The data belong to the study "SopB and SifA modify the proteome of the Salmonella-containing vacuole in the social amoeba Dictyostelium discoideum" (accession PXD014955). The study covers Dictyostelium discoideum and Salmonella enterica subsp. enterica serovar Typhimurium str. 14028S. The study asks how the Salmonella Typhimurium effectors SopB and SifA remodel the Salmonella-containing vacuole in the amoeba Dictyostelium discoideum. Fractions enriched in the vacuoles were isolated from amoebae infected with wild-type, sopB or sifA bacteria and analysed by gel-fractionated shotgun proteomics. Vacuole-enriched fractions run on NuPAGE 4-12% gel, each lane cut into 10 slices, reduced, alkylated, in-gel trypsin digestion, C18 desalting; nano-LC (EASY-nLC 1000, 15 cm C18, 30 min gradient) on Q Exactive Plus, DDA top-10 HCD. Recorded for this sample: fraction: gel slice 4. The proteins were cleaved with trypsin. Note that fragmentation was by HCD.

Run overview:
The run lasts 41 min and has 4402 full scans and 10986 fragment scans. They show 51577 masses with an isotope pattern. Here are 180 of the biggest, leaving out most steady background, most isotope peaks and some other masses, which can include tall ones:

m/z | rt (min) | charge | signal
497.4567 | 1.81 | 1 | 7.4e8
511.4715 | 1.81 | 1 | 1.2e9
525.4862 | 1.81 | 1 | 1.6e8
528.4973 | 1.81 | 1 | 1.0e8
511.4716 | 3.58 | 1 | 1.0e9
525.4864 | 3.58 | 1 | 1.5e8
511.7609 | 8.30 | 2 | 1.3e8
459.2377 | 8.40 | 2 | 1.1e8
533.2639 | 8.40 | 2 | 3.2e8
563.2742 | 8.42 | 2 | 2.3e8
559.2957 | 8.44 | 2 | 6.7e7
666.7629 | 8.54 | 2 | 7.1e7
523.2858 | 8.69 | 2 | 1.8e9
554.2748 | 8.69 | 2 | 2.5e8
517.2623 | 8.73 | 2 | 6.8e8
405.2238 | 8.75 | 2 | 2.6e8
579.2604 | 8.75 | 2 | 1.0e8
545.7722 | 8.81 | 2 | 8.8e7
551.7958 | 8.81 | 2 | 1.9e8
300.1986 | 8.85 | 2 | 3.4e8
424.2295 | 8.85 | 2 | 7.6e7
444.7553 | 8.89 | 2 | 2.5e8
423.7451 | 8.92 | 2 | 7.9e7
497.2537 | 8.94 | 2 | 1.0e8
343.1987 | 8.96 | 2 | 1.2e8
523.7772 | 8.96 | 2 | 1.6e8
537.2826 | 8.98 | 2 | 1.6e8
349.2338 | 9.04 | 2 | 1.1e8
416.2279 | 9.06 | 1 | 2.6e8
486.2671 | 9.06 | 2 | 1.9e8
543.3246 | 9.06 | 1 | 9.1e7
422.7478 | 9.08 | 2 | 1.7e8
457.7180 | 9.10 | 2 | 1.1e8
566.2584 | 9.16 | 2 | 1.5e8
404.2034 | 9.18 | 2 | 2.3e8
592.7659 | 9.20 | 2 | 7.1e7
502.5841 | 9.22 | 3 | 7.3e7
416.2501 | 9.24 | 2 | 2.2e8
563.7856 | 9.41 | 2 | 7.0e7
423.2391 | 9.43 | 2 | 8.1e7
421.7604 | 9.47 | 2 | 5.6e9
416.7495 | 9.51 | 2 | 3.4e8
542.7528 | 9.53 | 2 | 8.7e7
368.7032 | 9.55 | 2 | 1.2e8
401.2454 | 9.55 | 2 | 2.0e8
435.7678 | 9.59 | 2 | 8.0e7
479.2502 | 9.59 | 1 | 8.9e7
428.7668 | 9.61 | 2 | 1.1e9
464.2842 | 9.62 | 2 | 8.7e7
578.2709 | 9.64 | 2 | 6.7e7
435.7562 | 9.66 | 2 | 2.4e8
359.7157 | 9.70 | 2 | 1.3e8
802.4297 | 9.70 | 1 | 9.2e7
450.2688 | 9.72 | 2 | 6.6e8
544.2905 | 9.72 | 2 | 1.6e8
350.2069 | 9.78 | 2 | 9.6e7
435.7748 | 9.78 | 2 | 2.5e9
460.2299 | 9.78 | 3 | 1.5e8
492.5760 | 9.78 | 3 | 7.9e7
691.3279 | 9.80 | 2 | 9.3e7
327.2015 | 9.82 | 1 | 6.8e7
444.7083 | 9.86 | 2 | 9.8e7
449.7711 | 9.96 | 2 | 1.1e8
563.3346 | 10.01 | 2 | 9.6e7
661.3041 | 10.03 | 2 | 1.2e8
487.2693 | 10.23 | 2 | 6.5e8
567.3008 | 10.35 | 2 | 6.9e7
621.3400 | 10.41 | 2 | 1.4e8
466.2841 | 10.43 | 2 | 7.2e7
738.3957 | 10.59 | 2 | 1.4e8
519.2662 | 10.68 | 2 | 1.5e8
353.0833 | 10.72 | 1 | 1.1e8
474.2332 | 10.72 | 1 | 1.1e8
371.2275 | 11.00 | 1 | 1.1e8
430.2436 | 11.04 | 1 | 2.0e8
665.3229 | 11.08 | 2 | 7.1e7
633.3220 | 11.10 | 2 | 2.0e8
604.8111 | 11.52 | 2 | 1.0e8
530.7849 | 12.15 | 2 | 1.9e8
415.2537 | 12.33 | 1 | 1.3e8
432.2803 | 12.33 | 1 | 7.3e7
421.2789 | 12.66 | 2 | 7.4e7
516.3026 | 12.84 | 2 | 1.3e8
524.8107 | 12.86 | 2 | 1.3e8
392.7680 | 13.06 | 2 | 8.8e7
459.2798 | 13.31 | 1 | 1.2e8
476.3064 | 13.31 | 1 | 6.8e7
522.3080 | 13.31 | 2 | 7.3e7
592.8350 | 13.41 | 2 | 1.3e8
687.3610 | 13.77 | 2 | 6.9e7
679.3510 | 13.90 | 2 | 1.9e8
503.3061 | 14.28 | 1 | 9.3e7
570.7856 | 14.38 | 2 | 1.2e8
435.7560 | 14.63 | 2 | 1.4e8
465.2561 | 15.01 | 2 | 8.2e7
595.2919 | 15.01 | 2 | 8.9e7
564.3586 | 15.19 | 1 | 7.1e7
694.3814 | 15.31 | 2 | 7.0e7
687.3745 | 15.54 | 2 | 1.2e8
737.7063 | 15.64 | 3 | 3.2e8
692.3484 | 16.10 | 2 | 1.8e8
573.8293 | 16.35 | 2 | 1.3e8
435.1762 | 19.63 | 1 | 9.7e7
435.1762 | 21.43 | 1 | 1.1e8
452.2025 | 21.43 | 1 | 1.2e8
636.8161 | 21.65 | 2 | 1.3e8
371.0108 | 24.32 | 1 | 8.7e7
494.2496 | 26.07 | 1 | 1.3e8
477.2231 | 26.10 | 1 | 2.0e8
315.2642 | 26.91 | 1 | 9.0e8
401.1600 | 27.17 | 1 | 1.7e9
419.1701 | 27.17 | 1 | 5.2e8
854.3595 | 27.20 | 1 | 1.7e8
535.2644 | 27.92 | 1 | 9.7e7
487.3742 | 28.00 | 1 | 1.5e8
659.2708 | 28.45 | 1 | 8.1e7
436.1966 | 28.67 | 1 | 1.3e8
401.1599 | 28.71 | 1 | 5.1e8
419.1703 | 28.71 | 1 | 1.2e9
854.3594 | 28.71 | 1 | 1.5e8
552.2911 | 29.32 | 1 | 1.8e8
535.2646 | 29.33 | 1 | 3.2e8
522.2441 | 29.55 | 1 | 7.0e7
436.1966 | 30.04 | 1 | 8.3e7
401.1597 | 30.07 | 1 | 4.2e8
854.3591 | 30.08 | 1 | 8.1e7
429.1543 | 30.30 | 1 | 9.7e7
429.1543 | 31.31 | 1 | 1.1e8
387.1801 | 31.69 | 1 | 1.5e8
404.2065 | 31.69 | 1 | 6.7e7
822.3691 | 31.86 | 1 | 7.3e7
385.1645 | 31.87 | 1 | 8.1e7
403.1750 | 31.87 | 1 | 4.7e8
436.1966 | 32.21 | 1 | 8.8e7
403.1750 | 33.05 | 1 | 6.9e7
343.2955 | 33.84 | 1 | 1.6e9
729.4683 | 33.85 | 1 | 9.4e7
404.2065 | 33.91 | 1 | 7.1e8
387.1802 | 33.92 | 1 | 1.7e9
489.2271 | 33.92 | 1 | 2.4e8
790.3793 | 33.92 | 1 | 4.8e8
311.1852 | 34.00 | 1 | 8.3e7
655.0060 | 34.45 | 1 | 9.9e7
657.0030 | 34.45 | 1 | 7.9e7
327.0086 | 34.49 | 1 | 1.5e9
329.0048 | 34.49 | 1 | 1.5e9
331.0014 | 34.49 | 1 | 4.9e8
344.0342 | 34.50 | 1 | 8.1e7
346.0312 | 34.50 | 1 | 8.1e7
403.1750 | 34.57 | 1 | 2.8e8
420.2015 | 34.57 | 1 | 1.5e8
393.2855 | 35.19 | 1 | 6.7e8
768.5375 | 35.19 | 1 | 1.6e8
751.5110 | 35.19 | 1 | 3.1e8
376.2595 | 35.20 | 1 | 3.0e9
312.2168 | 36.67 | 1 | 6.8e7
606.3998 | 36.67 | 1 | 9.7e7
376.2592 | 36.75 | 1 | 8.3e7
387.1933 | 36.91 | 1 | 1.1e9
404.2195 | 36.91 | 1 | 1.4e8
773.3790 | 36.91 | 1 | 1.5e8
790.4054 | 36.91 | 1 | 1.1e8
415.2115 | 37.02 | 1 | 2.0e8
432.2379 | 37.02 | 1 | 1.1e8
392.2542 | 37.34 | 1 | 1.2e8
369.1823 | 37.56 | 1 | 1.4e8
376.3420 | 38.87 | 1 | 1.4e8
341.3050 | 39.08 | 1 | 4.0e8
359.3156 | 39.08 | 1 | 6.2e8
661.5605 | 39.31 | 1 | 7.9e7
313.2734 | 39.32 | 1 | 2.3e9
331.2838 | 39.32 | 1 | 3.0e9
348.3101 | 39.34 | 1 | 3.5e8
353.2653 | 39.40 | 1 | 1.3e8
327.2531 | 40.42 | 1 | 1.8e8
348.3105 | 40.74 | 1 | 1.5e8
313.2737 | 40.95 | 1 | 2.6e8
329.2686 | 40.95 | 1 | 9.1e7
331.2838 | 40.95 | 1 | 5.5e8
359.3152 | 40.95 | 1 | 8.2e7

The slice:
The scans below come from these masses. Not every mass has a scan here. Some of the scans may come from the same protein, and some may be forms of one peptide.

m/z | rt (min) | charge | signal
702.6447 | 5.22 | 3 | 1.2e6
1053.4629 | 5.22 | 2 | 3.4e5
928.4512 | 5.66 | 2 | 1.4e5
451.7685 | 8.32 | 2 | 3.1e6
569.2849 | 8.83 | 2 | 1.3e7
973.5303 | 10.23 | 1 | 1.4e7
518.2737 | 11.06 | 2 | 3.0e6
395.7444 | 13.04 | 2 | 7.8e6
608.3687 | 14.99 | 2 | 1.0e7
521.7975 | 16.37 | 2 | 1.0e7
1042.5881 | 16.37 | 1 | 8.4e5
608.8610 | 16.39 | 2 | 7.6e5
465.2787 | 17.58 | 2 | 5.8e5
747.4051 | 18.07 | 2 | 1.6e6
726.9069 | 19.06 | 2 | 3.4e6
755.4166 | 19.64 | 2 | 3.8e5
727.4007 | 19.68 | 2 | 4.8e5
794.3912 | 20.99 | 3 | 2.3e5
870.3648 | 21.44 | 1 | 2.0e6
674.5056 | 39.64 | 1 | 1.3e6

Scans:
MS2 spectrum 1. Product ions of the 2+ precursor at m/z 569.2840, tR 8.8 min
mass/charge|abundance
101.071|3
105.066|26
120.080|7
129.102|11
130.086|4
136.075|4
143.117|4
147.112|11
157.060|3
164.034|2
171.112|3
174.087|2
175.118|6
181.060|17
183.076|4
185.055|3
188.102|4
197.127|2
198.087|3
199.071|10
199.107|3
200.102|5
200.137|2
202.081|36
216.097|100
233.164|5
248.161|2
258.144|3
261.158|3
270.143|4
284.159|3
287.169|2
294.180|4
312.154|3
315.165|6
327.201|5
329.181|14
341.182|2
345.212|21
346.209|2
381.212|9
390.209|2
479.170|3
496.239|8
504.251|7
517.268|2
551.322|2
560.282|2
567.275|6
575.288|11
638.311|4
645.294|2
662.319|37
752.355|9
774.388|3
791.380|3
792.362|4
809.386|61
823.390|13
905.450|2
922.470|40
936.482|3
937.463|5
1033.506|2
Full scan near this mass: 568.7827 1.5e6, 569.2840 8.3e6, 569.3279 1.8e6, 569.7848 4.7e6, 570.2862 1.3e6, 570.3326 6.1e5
First choice: SQIFSANTNR, 99%
Fragment assignments: 175.12 is y1+ | 390.21 is y3+ | 504.25 is y4+ | 575.29 is y5+ | 662.32 is y6+ | 809.39 is y7+ | 922.47 is y8+ | 216.10 is b2+ | 329.18 is b3+ | 645.29 is y6-NH3+ | 791.38 is y7-H2O+ | 792.36 is y7-NH3+ | 905.45 is y8-NH3+ | 1033.51 is y9-NH3+ | 198.09 is b2-H2O+ | 199.07 is b2-NH3+ | 312.15 is b3-NH3+ | 188.10 is a2+ | 560.28 is parent-H2O++ | 233.16 is internal IF-CO | 261.16 is internal IF | 101.07 is immonium Q | 120.08 is immonium F

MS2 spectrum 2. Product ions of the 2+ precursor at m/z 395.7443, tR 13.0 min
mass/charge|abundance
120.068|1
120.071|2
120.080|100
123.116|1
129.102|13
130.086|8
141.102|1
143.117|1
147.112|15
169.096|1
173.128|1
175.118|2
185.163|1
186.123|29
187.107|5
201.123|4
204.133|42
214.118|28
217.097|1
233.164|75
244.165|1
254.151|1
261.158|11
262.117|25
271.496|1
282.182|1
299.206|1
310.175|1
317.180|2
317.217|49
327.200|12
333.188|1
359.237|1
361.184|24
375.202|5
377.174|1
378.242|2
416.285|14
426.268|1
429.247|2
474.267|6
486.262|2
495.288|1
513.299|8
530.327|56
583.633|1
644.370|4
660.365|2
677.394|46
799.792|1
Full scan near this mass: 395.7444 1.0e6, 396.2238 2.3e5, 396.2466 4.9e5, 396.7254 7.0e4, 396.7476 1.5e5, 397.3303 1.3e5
First choice: LFNVLGK, 99%
Fragment assignments: 147.11 is y1+ | 204.13 is y2+ | 317.22 is y3+ | 416.29 is y4+ | 530.33 is y5+ | 677.39 is y6+ | 261.16 is b2+ | 375.20 is b3+ | 474.27 is b4+ | 644.37 is b6+ | 129.10 is y1-H2O+ | 130.09 is y1-NH3+ | 186.12 is y2-H2O+ | 187.11 is y2-NH3+ | 299.21 is y3-H2O+ | 513.30 is y5-NH3+ | 660.37 is y6-NH3+ | 233.16 is a2+ | 214.12 is internal NV | 262.12 is internal FN | 327.20 is internal NVL | 361.18 is internal FNV | 120.08 is immonium F

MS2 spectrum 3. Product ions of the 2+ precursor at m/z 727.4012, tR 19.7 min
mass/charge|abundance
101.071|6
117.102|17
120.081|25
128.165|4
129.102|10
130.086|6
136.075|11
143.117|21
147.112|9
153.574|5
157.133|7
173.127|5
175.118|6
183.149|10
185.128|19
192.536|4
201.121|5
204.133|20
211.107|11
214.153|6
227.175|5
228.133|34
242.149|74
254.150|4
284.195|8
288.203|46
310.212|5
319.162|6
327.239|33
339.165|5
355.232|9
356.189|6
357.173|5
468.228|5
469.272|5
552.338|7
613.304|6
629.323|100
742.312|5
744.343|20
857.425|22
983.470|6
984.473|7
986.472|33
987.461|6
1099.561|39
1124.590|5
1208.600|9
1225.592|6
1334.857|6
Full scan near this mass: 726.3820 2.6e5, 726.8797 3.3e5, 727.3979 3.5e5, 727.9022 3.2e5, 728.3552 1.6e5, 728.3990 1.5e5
First choice: LAGLLQ(deam)IDPEDLR, 90%
Fragment assignments: 175.12 is y1+ | 288.20 is y2+ | 629.32 is y5+ | 744.34 is y6+ | 857.43 is y7+ | 986.47 is y8+ | 1099.56 is y9+ | 185.13 is b2+ | 242.15 is b3+ | 355.23 is b4+ | 157.13 is a2+ | 214.15 is a3+ | 327.24 is a4+ | 227.18 is internal LL | 284.20 is internal GLL

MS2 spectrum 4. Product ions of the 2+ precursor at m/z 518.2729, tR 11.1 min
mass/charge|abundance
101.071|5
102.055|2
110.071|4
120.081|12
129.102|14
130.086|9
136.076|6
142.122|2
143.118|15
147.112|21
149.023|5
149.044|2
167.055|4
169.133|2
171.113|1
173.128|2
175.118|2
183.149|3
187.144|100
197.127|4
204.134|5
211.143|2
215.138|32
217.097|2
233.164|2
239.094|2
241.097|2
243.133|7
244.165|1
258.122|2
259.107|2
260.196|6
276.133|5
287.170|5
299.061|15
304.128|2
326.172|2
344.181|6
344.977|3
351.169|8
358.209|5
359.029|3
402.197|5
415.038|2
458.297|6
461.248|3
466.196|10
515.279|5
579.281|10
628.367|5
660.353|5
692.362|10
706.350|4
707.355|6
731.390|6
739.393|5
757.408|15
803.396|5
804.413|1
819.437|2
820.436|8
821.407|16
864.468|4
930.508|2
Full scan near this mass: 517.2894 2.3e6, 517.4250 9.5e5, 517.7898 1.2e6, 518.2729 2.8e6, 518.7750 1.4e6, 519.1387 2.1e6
First choice: TLELIDM(ox)GK, 99%
Fragment assignments: 147.11 is y1+ | 204.13 is y2+ | 351.17 is y3+ | 466.20 is y4+ | 579.28 is y5+ | 692.36 is y6+ | 821.41 is y7+ | 215.14 is b2+ | 344.18 is b3+ | 129.10 is y1-H2O+ | 130.09 is y1-NH3+ | 287.17 is y3-CH4SO+ | 515.28 is y5-CH4SO+ | 628.37 is y6-CH4SO+ | 757.41 is y7-CH4SO+ | 803.40 is y7-H2O+ | 402.20 is y7-H2O++ | 197.13 is b2-H2O+ | 326.17 is b3-H2O+ | 187.14 is a2+ | 243.13 is internal LE | 102.06 is immonium E

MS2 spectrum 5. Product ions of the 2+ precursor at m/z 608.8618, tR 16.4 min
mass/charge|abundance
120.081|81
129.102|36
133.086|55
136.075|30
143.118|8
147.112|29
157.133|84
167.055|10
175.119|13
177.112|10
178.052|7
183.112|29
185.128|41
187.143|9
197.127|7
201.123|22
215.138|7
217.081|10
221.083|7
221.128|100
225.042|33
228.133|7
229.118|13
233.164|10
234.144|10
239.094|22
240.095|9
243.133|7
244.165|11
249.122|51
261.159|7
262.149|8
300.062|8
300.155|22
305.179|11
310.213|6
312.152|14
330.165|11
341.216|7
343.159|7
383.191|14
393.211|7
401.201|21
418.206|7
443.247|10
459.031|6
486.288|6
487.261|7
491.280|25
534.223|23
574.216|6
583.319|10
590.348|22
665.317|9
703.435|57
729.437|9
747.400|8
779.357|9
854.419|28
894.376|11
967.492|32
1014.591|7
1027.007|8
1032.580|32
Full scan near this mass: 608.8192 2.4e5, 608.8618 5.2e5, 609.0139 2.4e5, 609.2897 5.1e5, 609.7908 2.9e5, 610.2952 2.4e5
First choice: ALN(deam)TILVSVASK, 99%
Fragment assignments: 147.11 is y1+ | 234.14 is y2+ | 305.18 is y3+ | 491.28 is y5+ | 590.35 is y6+ | 703.44 is y7+ | 1032.58 is y10+ | 185.13 is b2+ | 300.16 is b3+ | 401.20 is b4+ | 129.10 is y1-H2O+ | 383.19 is b4-H2O+ | 157.13 is a2+ | 312.15 is internal LN(deam)T-H2O | 330.17 is internal LN(deam)T | 443.25 is internal LN(deam)TI

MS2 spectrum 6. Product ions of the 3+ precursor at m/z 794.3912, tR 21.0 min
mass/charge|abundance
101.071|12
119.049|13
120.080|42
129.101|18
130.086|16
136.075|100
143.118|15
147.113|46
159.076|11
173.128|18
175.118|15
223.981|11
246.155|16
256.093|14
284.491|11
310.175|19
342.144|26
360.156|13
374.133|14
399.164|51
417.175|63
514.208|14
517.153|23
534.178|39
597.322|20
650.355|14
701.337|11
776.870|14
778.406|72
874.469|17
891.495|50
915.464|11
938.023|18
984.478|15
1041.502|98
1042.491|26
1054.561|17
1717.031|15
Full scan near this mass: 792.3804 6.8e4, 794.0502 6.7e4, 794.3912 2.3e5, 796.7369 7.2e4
First choice: no confident match

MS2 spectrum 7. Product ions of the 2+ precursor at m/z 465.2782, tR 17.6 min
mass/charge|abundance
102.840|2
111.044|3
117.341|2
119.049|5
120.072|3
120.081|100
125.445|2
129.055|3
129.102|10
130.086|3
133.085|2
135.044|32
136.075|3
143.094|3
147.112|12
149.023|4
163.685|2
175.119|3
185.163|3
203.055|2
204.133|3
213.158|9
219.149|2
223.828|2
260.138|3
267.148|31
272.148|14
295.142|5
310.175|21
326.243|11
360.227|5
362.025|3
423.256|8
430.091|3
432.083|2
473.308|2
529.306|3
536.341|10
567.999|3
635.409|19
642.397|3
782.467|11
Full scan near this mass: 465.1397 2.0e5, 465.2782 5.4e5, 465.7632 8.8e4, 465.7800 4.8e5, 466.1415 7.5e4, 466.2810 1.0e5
First choice: FFVLLYK, 99%
Fragment assignments: 147.11 is y1+ | 310.18 is y2+ | 423.26 is y3+ | 536.34 is y4+ | 635.41 is y5+ | 782.47 is y6+ | 295.14 is b2+ | 129.10 is y1-H2O+ | 130.09 is y1-NH3+ | 267.15 is a2+ | 185.16 is internal VL-CO | 213.16 is internal VL | 326.24 is internal VLL | 360.23 is internal FVL | 473.31 is internal FVLL | 120.08 is immonium F | 136.08 is immonium Y

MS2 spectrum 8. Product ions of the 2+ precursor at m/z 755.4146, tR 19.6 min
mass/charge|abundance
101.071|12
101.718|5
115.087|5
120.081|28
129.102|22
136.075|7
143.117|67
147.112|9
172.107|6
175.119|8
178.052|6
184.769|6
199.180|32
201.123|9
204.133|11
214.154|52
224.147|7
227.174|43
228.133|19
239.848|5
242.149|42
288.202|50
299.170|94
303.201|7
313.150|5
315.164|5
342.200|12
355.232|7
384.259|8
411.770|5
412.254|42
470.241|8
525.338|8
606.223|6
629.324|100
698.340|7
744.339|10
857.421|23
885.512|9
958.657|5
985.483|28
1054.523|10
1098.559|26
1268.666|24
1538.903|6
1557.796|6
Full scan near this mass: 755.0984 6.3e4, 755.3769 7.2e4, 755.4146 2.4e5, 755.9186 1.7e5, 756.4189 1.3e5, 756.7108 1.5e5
Relative to scan 3, this peptide measures about 56.03 Da heavier. Shared peaks include that scan's y1+, y2+, y5+, y6+ and y7+.
First choice: (cam)-LAGLLQIDPEDLR, 70% / anything else, 30%
Fragment assignments: 175.12 is y1+ | 288.20 is y2+ | 629.32 is y5+ | 744.34 is y6+ | 857.42 is y7+ | 985.48 is y8+ | 1098.56 is y9+ | 1268.67 is y11+ | 242.15 is b2+ | 299.17 is b3+ | 412.25 is b4+ | 525.34 is b5+ | 143.12 is a1+ | 214.15 is a2+ | 384.26 is a4+ | 199.18 is internal LL-CO | 227.17 is internal LL | 355.23 is internal LLQ | 101.07 is immonium Q

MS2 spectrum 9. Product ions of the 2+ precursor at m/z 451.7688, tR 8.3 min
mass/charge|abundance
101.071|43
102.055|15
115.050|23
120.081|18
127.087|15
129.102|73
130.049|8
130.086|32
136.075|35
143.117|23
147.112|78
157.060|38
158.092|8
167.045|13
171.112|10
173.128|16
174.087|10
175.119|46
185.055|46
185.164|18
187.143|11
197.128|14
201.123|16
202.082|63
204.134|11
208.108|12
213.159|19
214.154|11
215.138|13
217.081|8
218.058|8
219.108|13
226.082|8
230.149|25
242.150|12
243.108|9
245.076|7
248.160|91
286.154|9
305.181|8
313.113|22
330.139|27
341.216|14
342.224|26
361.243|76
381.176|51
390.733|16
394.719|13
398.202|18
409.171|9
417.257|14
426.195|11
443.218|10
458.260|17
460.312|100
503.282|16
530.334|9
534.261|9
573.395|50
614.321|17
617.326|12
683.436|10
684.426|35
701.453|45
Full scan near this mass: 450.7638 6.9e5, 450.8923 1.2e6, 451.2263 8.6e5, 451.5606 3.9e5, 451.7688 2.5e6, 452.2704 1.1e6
First choice: SNQIVLTK, 95%
Fragment assignments: 147.11 is y1+ | 248.16 is y2+ | 361.24 is y3+ | 460.31 is y4+ | 573.40 is y5+ | 701.45 is y6+ | 202.08 is b2+ | 330.14 is b3+ | 129.10 is y1-H2O+ | 130.09 is y1-NH3+ | 230.15 is y2-H2O+ | 683.44 is y6-H2O+ | 684.43 is y6-NH3+ | 342.22 is y6-H2O++ | 185.06 is b2-NH3+ | 313.11 is b3-NH3+ | 426.20 is b4-NH3+ | 174.09 is a2+ | 185.16 is internal IV-CO | 187.14 is internal LT-CO | 197.13 is internal LT-H2O | 213.16 is internal IV | 214.15 is internal QI-CO | 215.14 is internal LT | 242.15 is internal QI | 243.11 is internal NQ | 341.22 is internal QIV | 101.07 is immonium Q

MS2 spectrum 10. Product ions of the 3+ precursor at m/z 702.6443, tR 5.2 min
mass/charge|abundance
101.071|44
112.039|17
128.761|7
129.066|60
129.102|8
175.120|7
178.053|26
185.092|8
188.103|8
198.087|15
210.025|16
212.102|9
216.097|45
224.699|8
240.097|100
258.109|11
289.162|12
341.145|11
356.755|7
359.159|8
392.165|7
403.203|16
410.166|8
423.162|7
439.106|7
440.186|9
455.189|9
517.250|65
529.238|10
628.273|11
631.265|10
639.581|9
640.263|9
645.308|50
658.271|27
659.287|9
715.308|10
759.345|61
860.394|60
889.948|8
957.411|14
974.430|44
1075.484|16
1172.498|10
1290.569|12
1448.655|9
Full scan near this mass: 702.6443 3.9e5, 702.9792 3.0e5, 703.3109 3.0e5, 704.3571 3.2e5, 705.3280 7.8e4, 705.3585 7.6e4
First choice: (ac)-SQTNNAGTTNTNTNQNNNR, 99%
Fragment assignments: 175.12 is y1+ | 289.16 is y2+ | 403.20 is y3+ | 517.25 is y4+ | 645.31 is y5+ | 759.35 is y6+ | 860.39 is y7+ | 974.43 is y8+ | 1075.48 is y9+ | 1290.57 is y11+ | 1448.66 is y13+ | 258.11 is b2+ | 359.16 is b3+ | 658.27 is b6+ | 715.31 is b7+ | 628.27 is y5-NH3+ | 957.41 is y8-NH3+ | 529.24 is y9-H2O++ | 1172.50 is y10-NH3+ | 240.10 is b2-H2O+ | 341.15 is b3-H2O+ | 455.19 is b4-H2O+ | 640.26 is b6-H2O+ | 129.07 is internal AG | 188.10 is internal TN-CO | 198.09 is internal TN-H2O | 216.10 is internal TN | 101.07 is immonium Q

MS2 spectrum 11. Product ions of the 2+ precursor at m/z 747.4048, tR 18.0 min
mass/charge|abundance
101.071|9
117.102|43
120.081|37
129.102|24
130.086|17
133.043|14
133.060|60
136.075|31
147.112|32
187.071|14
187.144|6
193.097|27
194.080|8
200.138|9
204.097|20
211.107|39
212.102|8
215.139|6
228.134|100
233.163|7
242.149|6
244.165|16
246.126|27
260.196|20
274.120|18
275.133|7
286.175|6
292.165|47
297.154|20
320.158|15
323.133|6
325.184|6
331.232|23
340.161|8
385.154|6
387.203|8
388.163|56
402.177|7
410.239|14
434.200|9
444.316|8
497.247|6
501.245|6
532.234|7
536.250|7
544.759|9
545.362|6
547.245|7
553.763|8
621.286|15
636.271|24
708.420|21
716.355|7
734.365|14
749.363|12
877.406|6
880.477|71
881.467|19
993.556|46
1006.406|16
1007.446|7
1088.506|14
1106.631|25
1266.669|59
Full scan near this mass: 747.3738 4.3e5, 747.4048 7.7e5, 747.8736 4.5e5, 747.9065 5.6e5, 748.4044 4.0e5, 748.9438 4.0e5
First choice: VQC(cam)LLGDYTLALK, 99%
Fragment assignments: 147.11 is y1+ | 260.20 is y2+ | 331.23 is y3+ | 444.32 is y4+ | 545.36 is y5+ | 708.42 is y6+ | 880.48 is y8+ | 993.56 is y9+ | 1106.63 is y10+ | 1266.67 is y11+ | 228.13 is b2+ | 388.16 is b3+ | 501.25 is b4+ | 129.10 is y1-H2O+ | 130.09 is y1-NH3+ | 211.11 is b2-NH3+ | 200.14 is a2+ | 187.14 is internal TL-CO | 215.14 is internal TL | 246.13 is internal C(cam)L-CO | 274.12 is internal C(cam)L | 286.18 is internal TLA | 387.20 is internal C(cam)LL | 402.18 is internal QC(cam)L | 101.07 is immonium Q | 133.04 is immonium C(cam) | 136.08 is immonium Y

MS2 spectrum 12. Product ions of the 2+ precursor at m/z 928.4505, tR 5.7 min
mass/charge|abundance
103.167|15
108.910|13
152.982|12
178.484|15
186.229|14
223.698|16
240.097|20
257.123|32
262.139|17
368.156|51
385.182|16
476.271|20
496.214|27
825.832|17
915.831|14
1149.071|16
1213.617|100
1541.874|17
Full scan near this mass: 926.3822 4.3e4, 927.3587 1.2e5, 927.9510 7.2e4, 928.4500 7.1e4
First choice: EQQQQPQQQQQTIDK via the M+1 peak, 60% / anything else, 40%
Fragment assignments: 262.14 is y2+ | 476.27 is y4+ | 1213.62 is y10+ | 240.10 is b2-H2O+ | 368.16 is b3-H2O+ | 496.21 is b4-H2O+ | 257.12 is internal QQ | 385.18 is internal QQQ

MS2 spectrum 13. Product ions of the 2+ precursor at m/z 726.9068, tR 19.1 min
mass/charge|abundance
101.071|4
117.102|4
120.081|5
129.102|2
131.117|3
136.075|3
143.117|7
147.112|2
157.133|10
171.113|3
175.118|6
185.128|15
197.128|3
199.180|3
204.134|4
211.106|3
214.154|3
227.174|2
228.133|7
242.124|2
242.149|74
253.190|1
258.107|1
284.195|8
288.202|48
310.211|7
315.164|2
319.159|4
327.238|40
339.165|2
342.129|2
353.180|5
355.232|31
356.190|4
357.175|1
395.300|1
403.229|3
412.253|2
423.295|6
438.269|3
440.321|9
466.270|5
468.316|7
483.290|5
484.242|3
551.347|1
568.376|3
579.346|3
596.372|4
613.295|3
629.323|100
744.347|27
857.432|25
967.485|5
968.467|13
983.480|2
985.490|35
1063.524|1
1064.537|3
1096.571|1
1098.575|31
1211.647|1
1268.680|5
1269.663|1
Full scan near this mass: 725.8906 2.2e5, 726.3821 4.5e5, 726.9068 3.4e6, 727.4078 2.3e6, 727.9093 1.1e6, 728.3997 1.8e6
Against scan 3, the neutral mass is about 0.99 Da lighter. The peaks in common include scan 3's b2+, b3+, b4+, y1+, y2+, y5+, y6+ and y7+. Shifted by that mass: scan 3's y8+ to 985.49, y9+ to 1098.58.
First choice: LAGLLQIDPEDLR, 99%
Fragment assignments: 175.12 is y1+ | 288.20 is y2+ | 403.23 is y3+ | 629.32 is y5+ | 744.35 is y6+ | 857.43 is y7+ | 985.49 is y8+ | 1098.58 is y9+ | 1211.65 is y10+ | 1268.68 is y11+ | 185.13 is b2+ | 242.15 is b3+ | 355.23 is b4+ | 468.32 is b5+ | 596.37 is b6+ | 967.49 is y8-H2O+ | 968.47 is y8-NH3+ | 484.24 is y8-H2O++ | 579.35 is b6-NH3+ | 157.13 is a2+ | 214.15 is a3+ | 327.24 is a4+ | 440.32 is a5+ | 568.38 is a6+ | 143.12 is internal GL-CO | 171.11 is internal GL | 199.18 is internal LL-CO | 227.17 is internal LL | 284.20 is internal GLL | 342.13 is internal DPE | 357.18 is internal QID | 412.25 is internal GLLQ | 101.07 is immonium Q

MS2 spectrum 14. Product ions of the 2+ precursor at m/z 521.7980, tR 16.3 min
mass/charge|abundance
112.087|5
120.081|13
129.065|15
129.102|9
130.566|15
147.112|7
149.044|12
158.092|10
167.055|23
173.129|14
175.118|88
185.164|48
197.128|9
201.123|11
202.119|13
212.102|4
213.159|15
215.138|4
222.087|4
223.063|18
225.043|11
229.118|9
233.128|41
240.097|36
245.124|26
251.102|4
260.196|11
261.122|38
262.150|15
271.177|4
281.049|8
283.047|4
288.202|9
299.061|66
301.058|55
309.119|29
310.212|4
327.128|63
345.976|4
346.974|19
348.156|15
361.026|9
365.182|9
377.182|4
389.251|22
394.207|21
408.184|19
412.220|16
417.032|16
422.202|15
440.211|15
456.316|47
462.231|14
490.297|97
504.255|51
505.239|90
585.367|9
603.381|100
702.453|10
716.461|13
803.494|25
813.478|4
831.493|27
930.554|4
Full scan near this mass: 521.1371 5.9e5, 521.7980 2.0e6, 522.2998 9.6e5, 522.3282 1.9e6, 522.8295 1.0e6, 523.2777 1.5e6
First choice: (pyro)-QQSLLTTIR, 99%
Fragment assignments: 175.12 is y1+ | 288.20 is y2+ | 389.25 is y3+ | 490.30 is y4+ | 603.38 is y5+ | 716.46 is y6+ | 803.49 is y7+ | 240.10 is b2+ | 327.13 is b3+ | 440.21 is b4+ | 158.09 is y1-NH3+ | 271.18 is y2-NH3+ | 585.37 is y5-H2O+ | 222.09 is b2-H2O+ | 309.12 is b3-H2O+ | 422.20 is b4-H2O+ | 212.10 is a2+ | 412.22 is a4+ | 112.09 is immonium R-NH3

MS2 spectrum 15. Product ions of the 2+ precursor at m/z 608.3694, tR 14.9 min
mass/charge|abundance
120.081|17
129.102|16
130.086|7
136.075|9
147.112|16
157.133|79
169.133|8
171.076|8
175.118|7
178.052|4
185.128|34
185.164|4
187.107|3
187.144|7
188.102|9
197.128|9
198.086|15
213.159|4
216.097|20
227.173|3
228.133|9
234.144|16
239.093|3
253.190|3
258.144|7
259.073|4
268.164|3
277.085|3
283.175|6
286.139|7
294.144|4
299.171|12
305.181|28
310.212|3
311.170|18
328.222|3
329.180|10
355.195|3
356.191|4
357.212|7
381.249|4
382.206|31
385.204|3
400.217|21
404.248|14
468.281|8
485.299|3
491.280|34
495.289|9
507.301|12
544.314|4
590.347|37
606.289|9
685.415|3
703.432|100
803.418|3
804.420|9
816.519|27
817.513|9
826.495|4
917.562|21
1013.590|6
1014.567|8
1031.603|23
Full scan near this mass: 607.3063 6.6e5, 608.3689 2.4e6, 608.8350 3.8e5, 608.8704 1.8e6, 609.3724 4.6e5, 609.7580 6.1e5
Compared with scan 5, this peptide measures about 0.98 Da lighter. The peaks in common include that scan's b2+, y1+, y2+, y3+, y5+, y6+ and y7+. Moved by the same mass: scan 5's b3+ to 299.17, b4+ to 400.22, y10+ to 1031.60.
First choice: ALNTILVSVASK, 99%
Fragment assignments: 147.11 is y1+ | 234.14 is y2+ | 305.18 is y3+ | 404.25 is y4+ | 491.28 is y5+ | 590.35 is y6+ | 703.43 is y7+ | 816.52 is y8+ | 917.56 is y9+ | 1031.60 is y10+ | 185.13 is b2+ | 299.17 is b3+ | 400.22 is b4+ | 129.10 is y1-H2O+ | 130.09 is y1-NH3+ | 685.42 is y7-H2O+ | 1013.59 is y10-H2O+ | 507.30 is y10-H2O++ | 382.21 is b4-H2O+ | 495.29 is b5-H2O+ | 157.13 is a2+ | 185.16 is internal LV-CO | 187.11 is internal VS | 188.10 is internal NT-CO | 198.09 is internal NT-H2O | 213.16 is internal LV | 216.10 is internal NT | 227.17 is internal IL | 228.13 is internal LN | 258.14 is internal SVA | 310.21 is internal TIL-H2O | 311.17 is internal LNT-H2O | 328.22 is internal TIL | 329.18 is internal LNT | 357.21 is internal VSVA

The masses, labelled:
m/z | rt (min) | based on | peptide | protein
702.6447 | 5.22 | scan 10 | (ac)-SQTNNAGTTNTNTNQNNNR | eif3L
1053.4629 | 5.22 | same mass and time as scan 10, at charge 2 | (ac)-SQTNNAGTTNTNTNQNNNR | eif3L
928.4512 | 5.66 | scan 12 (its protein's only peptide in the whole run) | EQQQQPQQQQQTIDK via the M+1 peak (uncertain) | pycr1, if the peptide is right (rests on one peptide)
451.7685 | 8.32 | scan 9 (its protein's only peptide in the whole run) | SNQIVLTK | pycr1 (rests on one peptide)
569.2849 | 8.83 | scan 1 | SQIFSANTNR | eif3L
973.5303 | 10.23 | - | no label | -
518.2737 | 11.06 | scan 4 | TLELIDM(ox)GK | eif3L
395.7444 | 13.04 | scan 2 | LFNVLGK | eif3L
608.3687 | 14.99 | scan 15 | ALNTILVSVASK | eif3L
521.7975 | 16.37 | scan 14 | (pyro)-QQSLLTTIR | eif3L
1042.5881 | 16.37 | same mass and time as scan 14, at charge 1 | (pyro)-QQSLLTTIR | eif3L
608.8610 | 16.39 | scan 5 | ALN(deam)TILVSVASK | eif3L
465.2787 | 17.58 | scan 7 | FFVLLYK | eif3L
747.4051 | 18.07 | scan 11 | VQC(cam)LLGDYTLALK | eif3L
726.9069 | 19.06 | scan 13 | LAGLLQIDPEDLR | eif3L
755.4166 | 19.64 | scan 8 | (cam)-LAGLLQIDPEDLR (uncertain) | eif3L, if the peptide is right
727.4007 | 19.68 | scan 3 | LAGLLQ(deam)IDPEDLR | eif3L
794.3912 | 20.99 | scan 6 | no label | -
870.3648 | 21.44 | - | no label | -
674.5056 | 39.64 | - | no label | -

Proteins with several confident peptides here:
- Scans 1, 2, 3, 4, 5, 7, 10, 11, 13, 14 and 15: 9 peptides of Eukaryotic translation initiation factor 3 subunit L (eif3L, Q86LA2). These scans cover residues 2-20, 196-202, 303-312, 340-361, 395-406, 509-517, 531-543 and 553-559 of its 611 residues. Scan 8 may belong here too.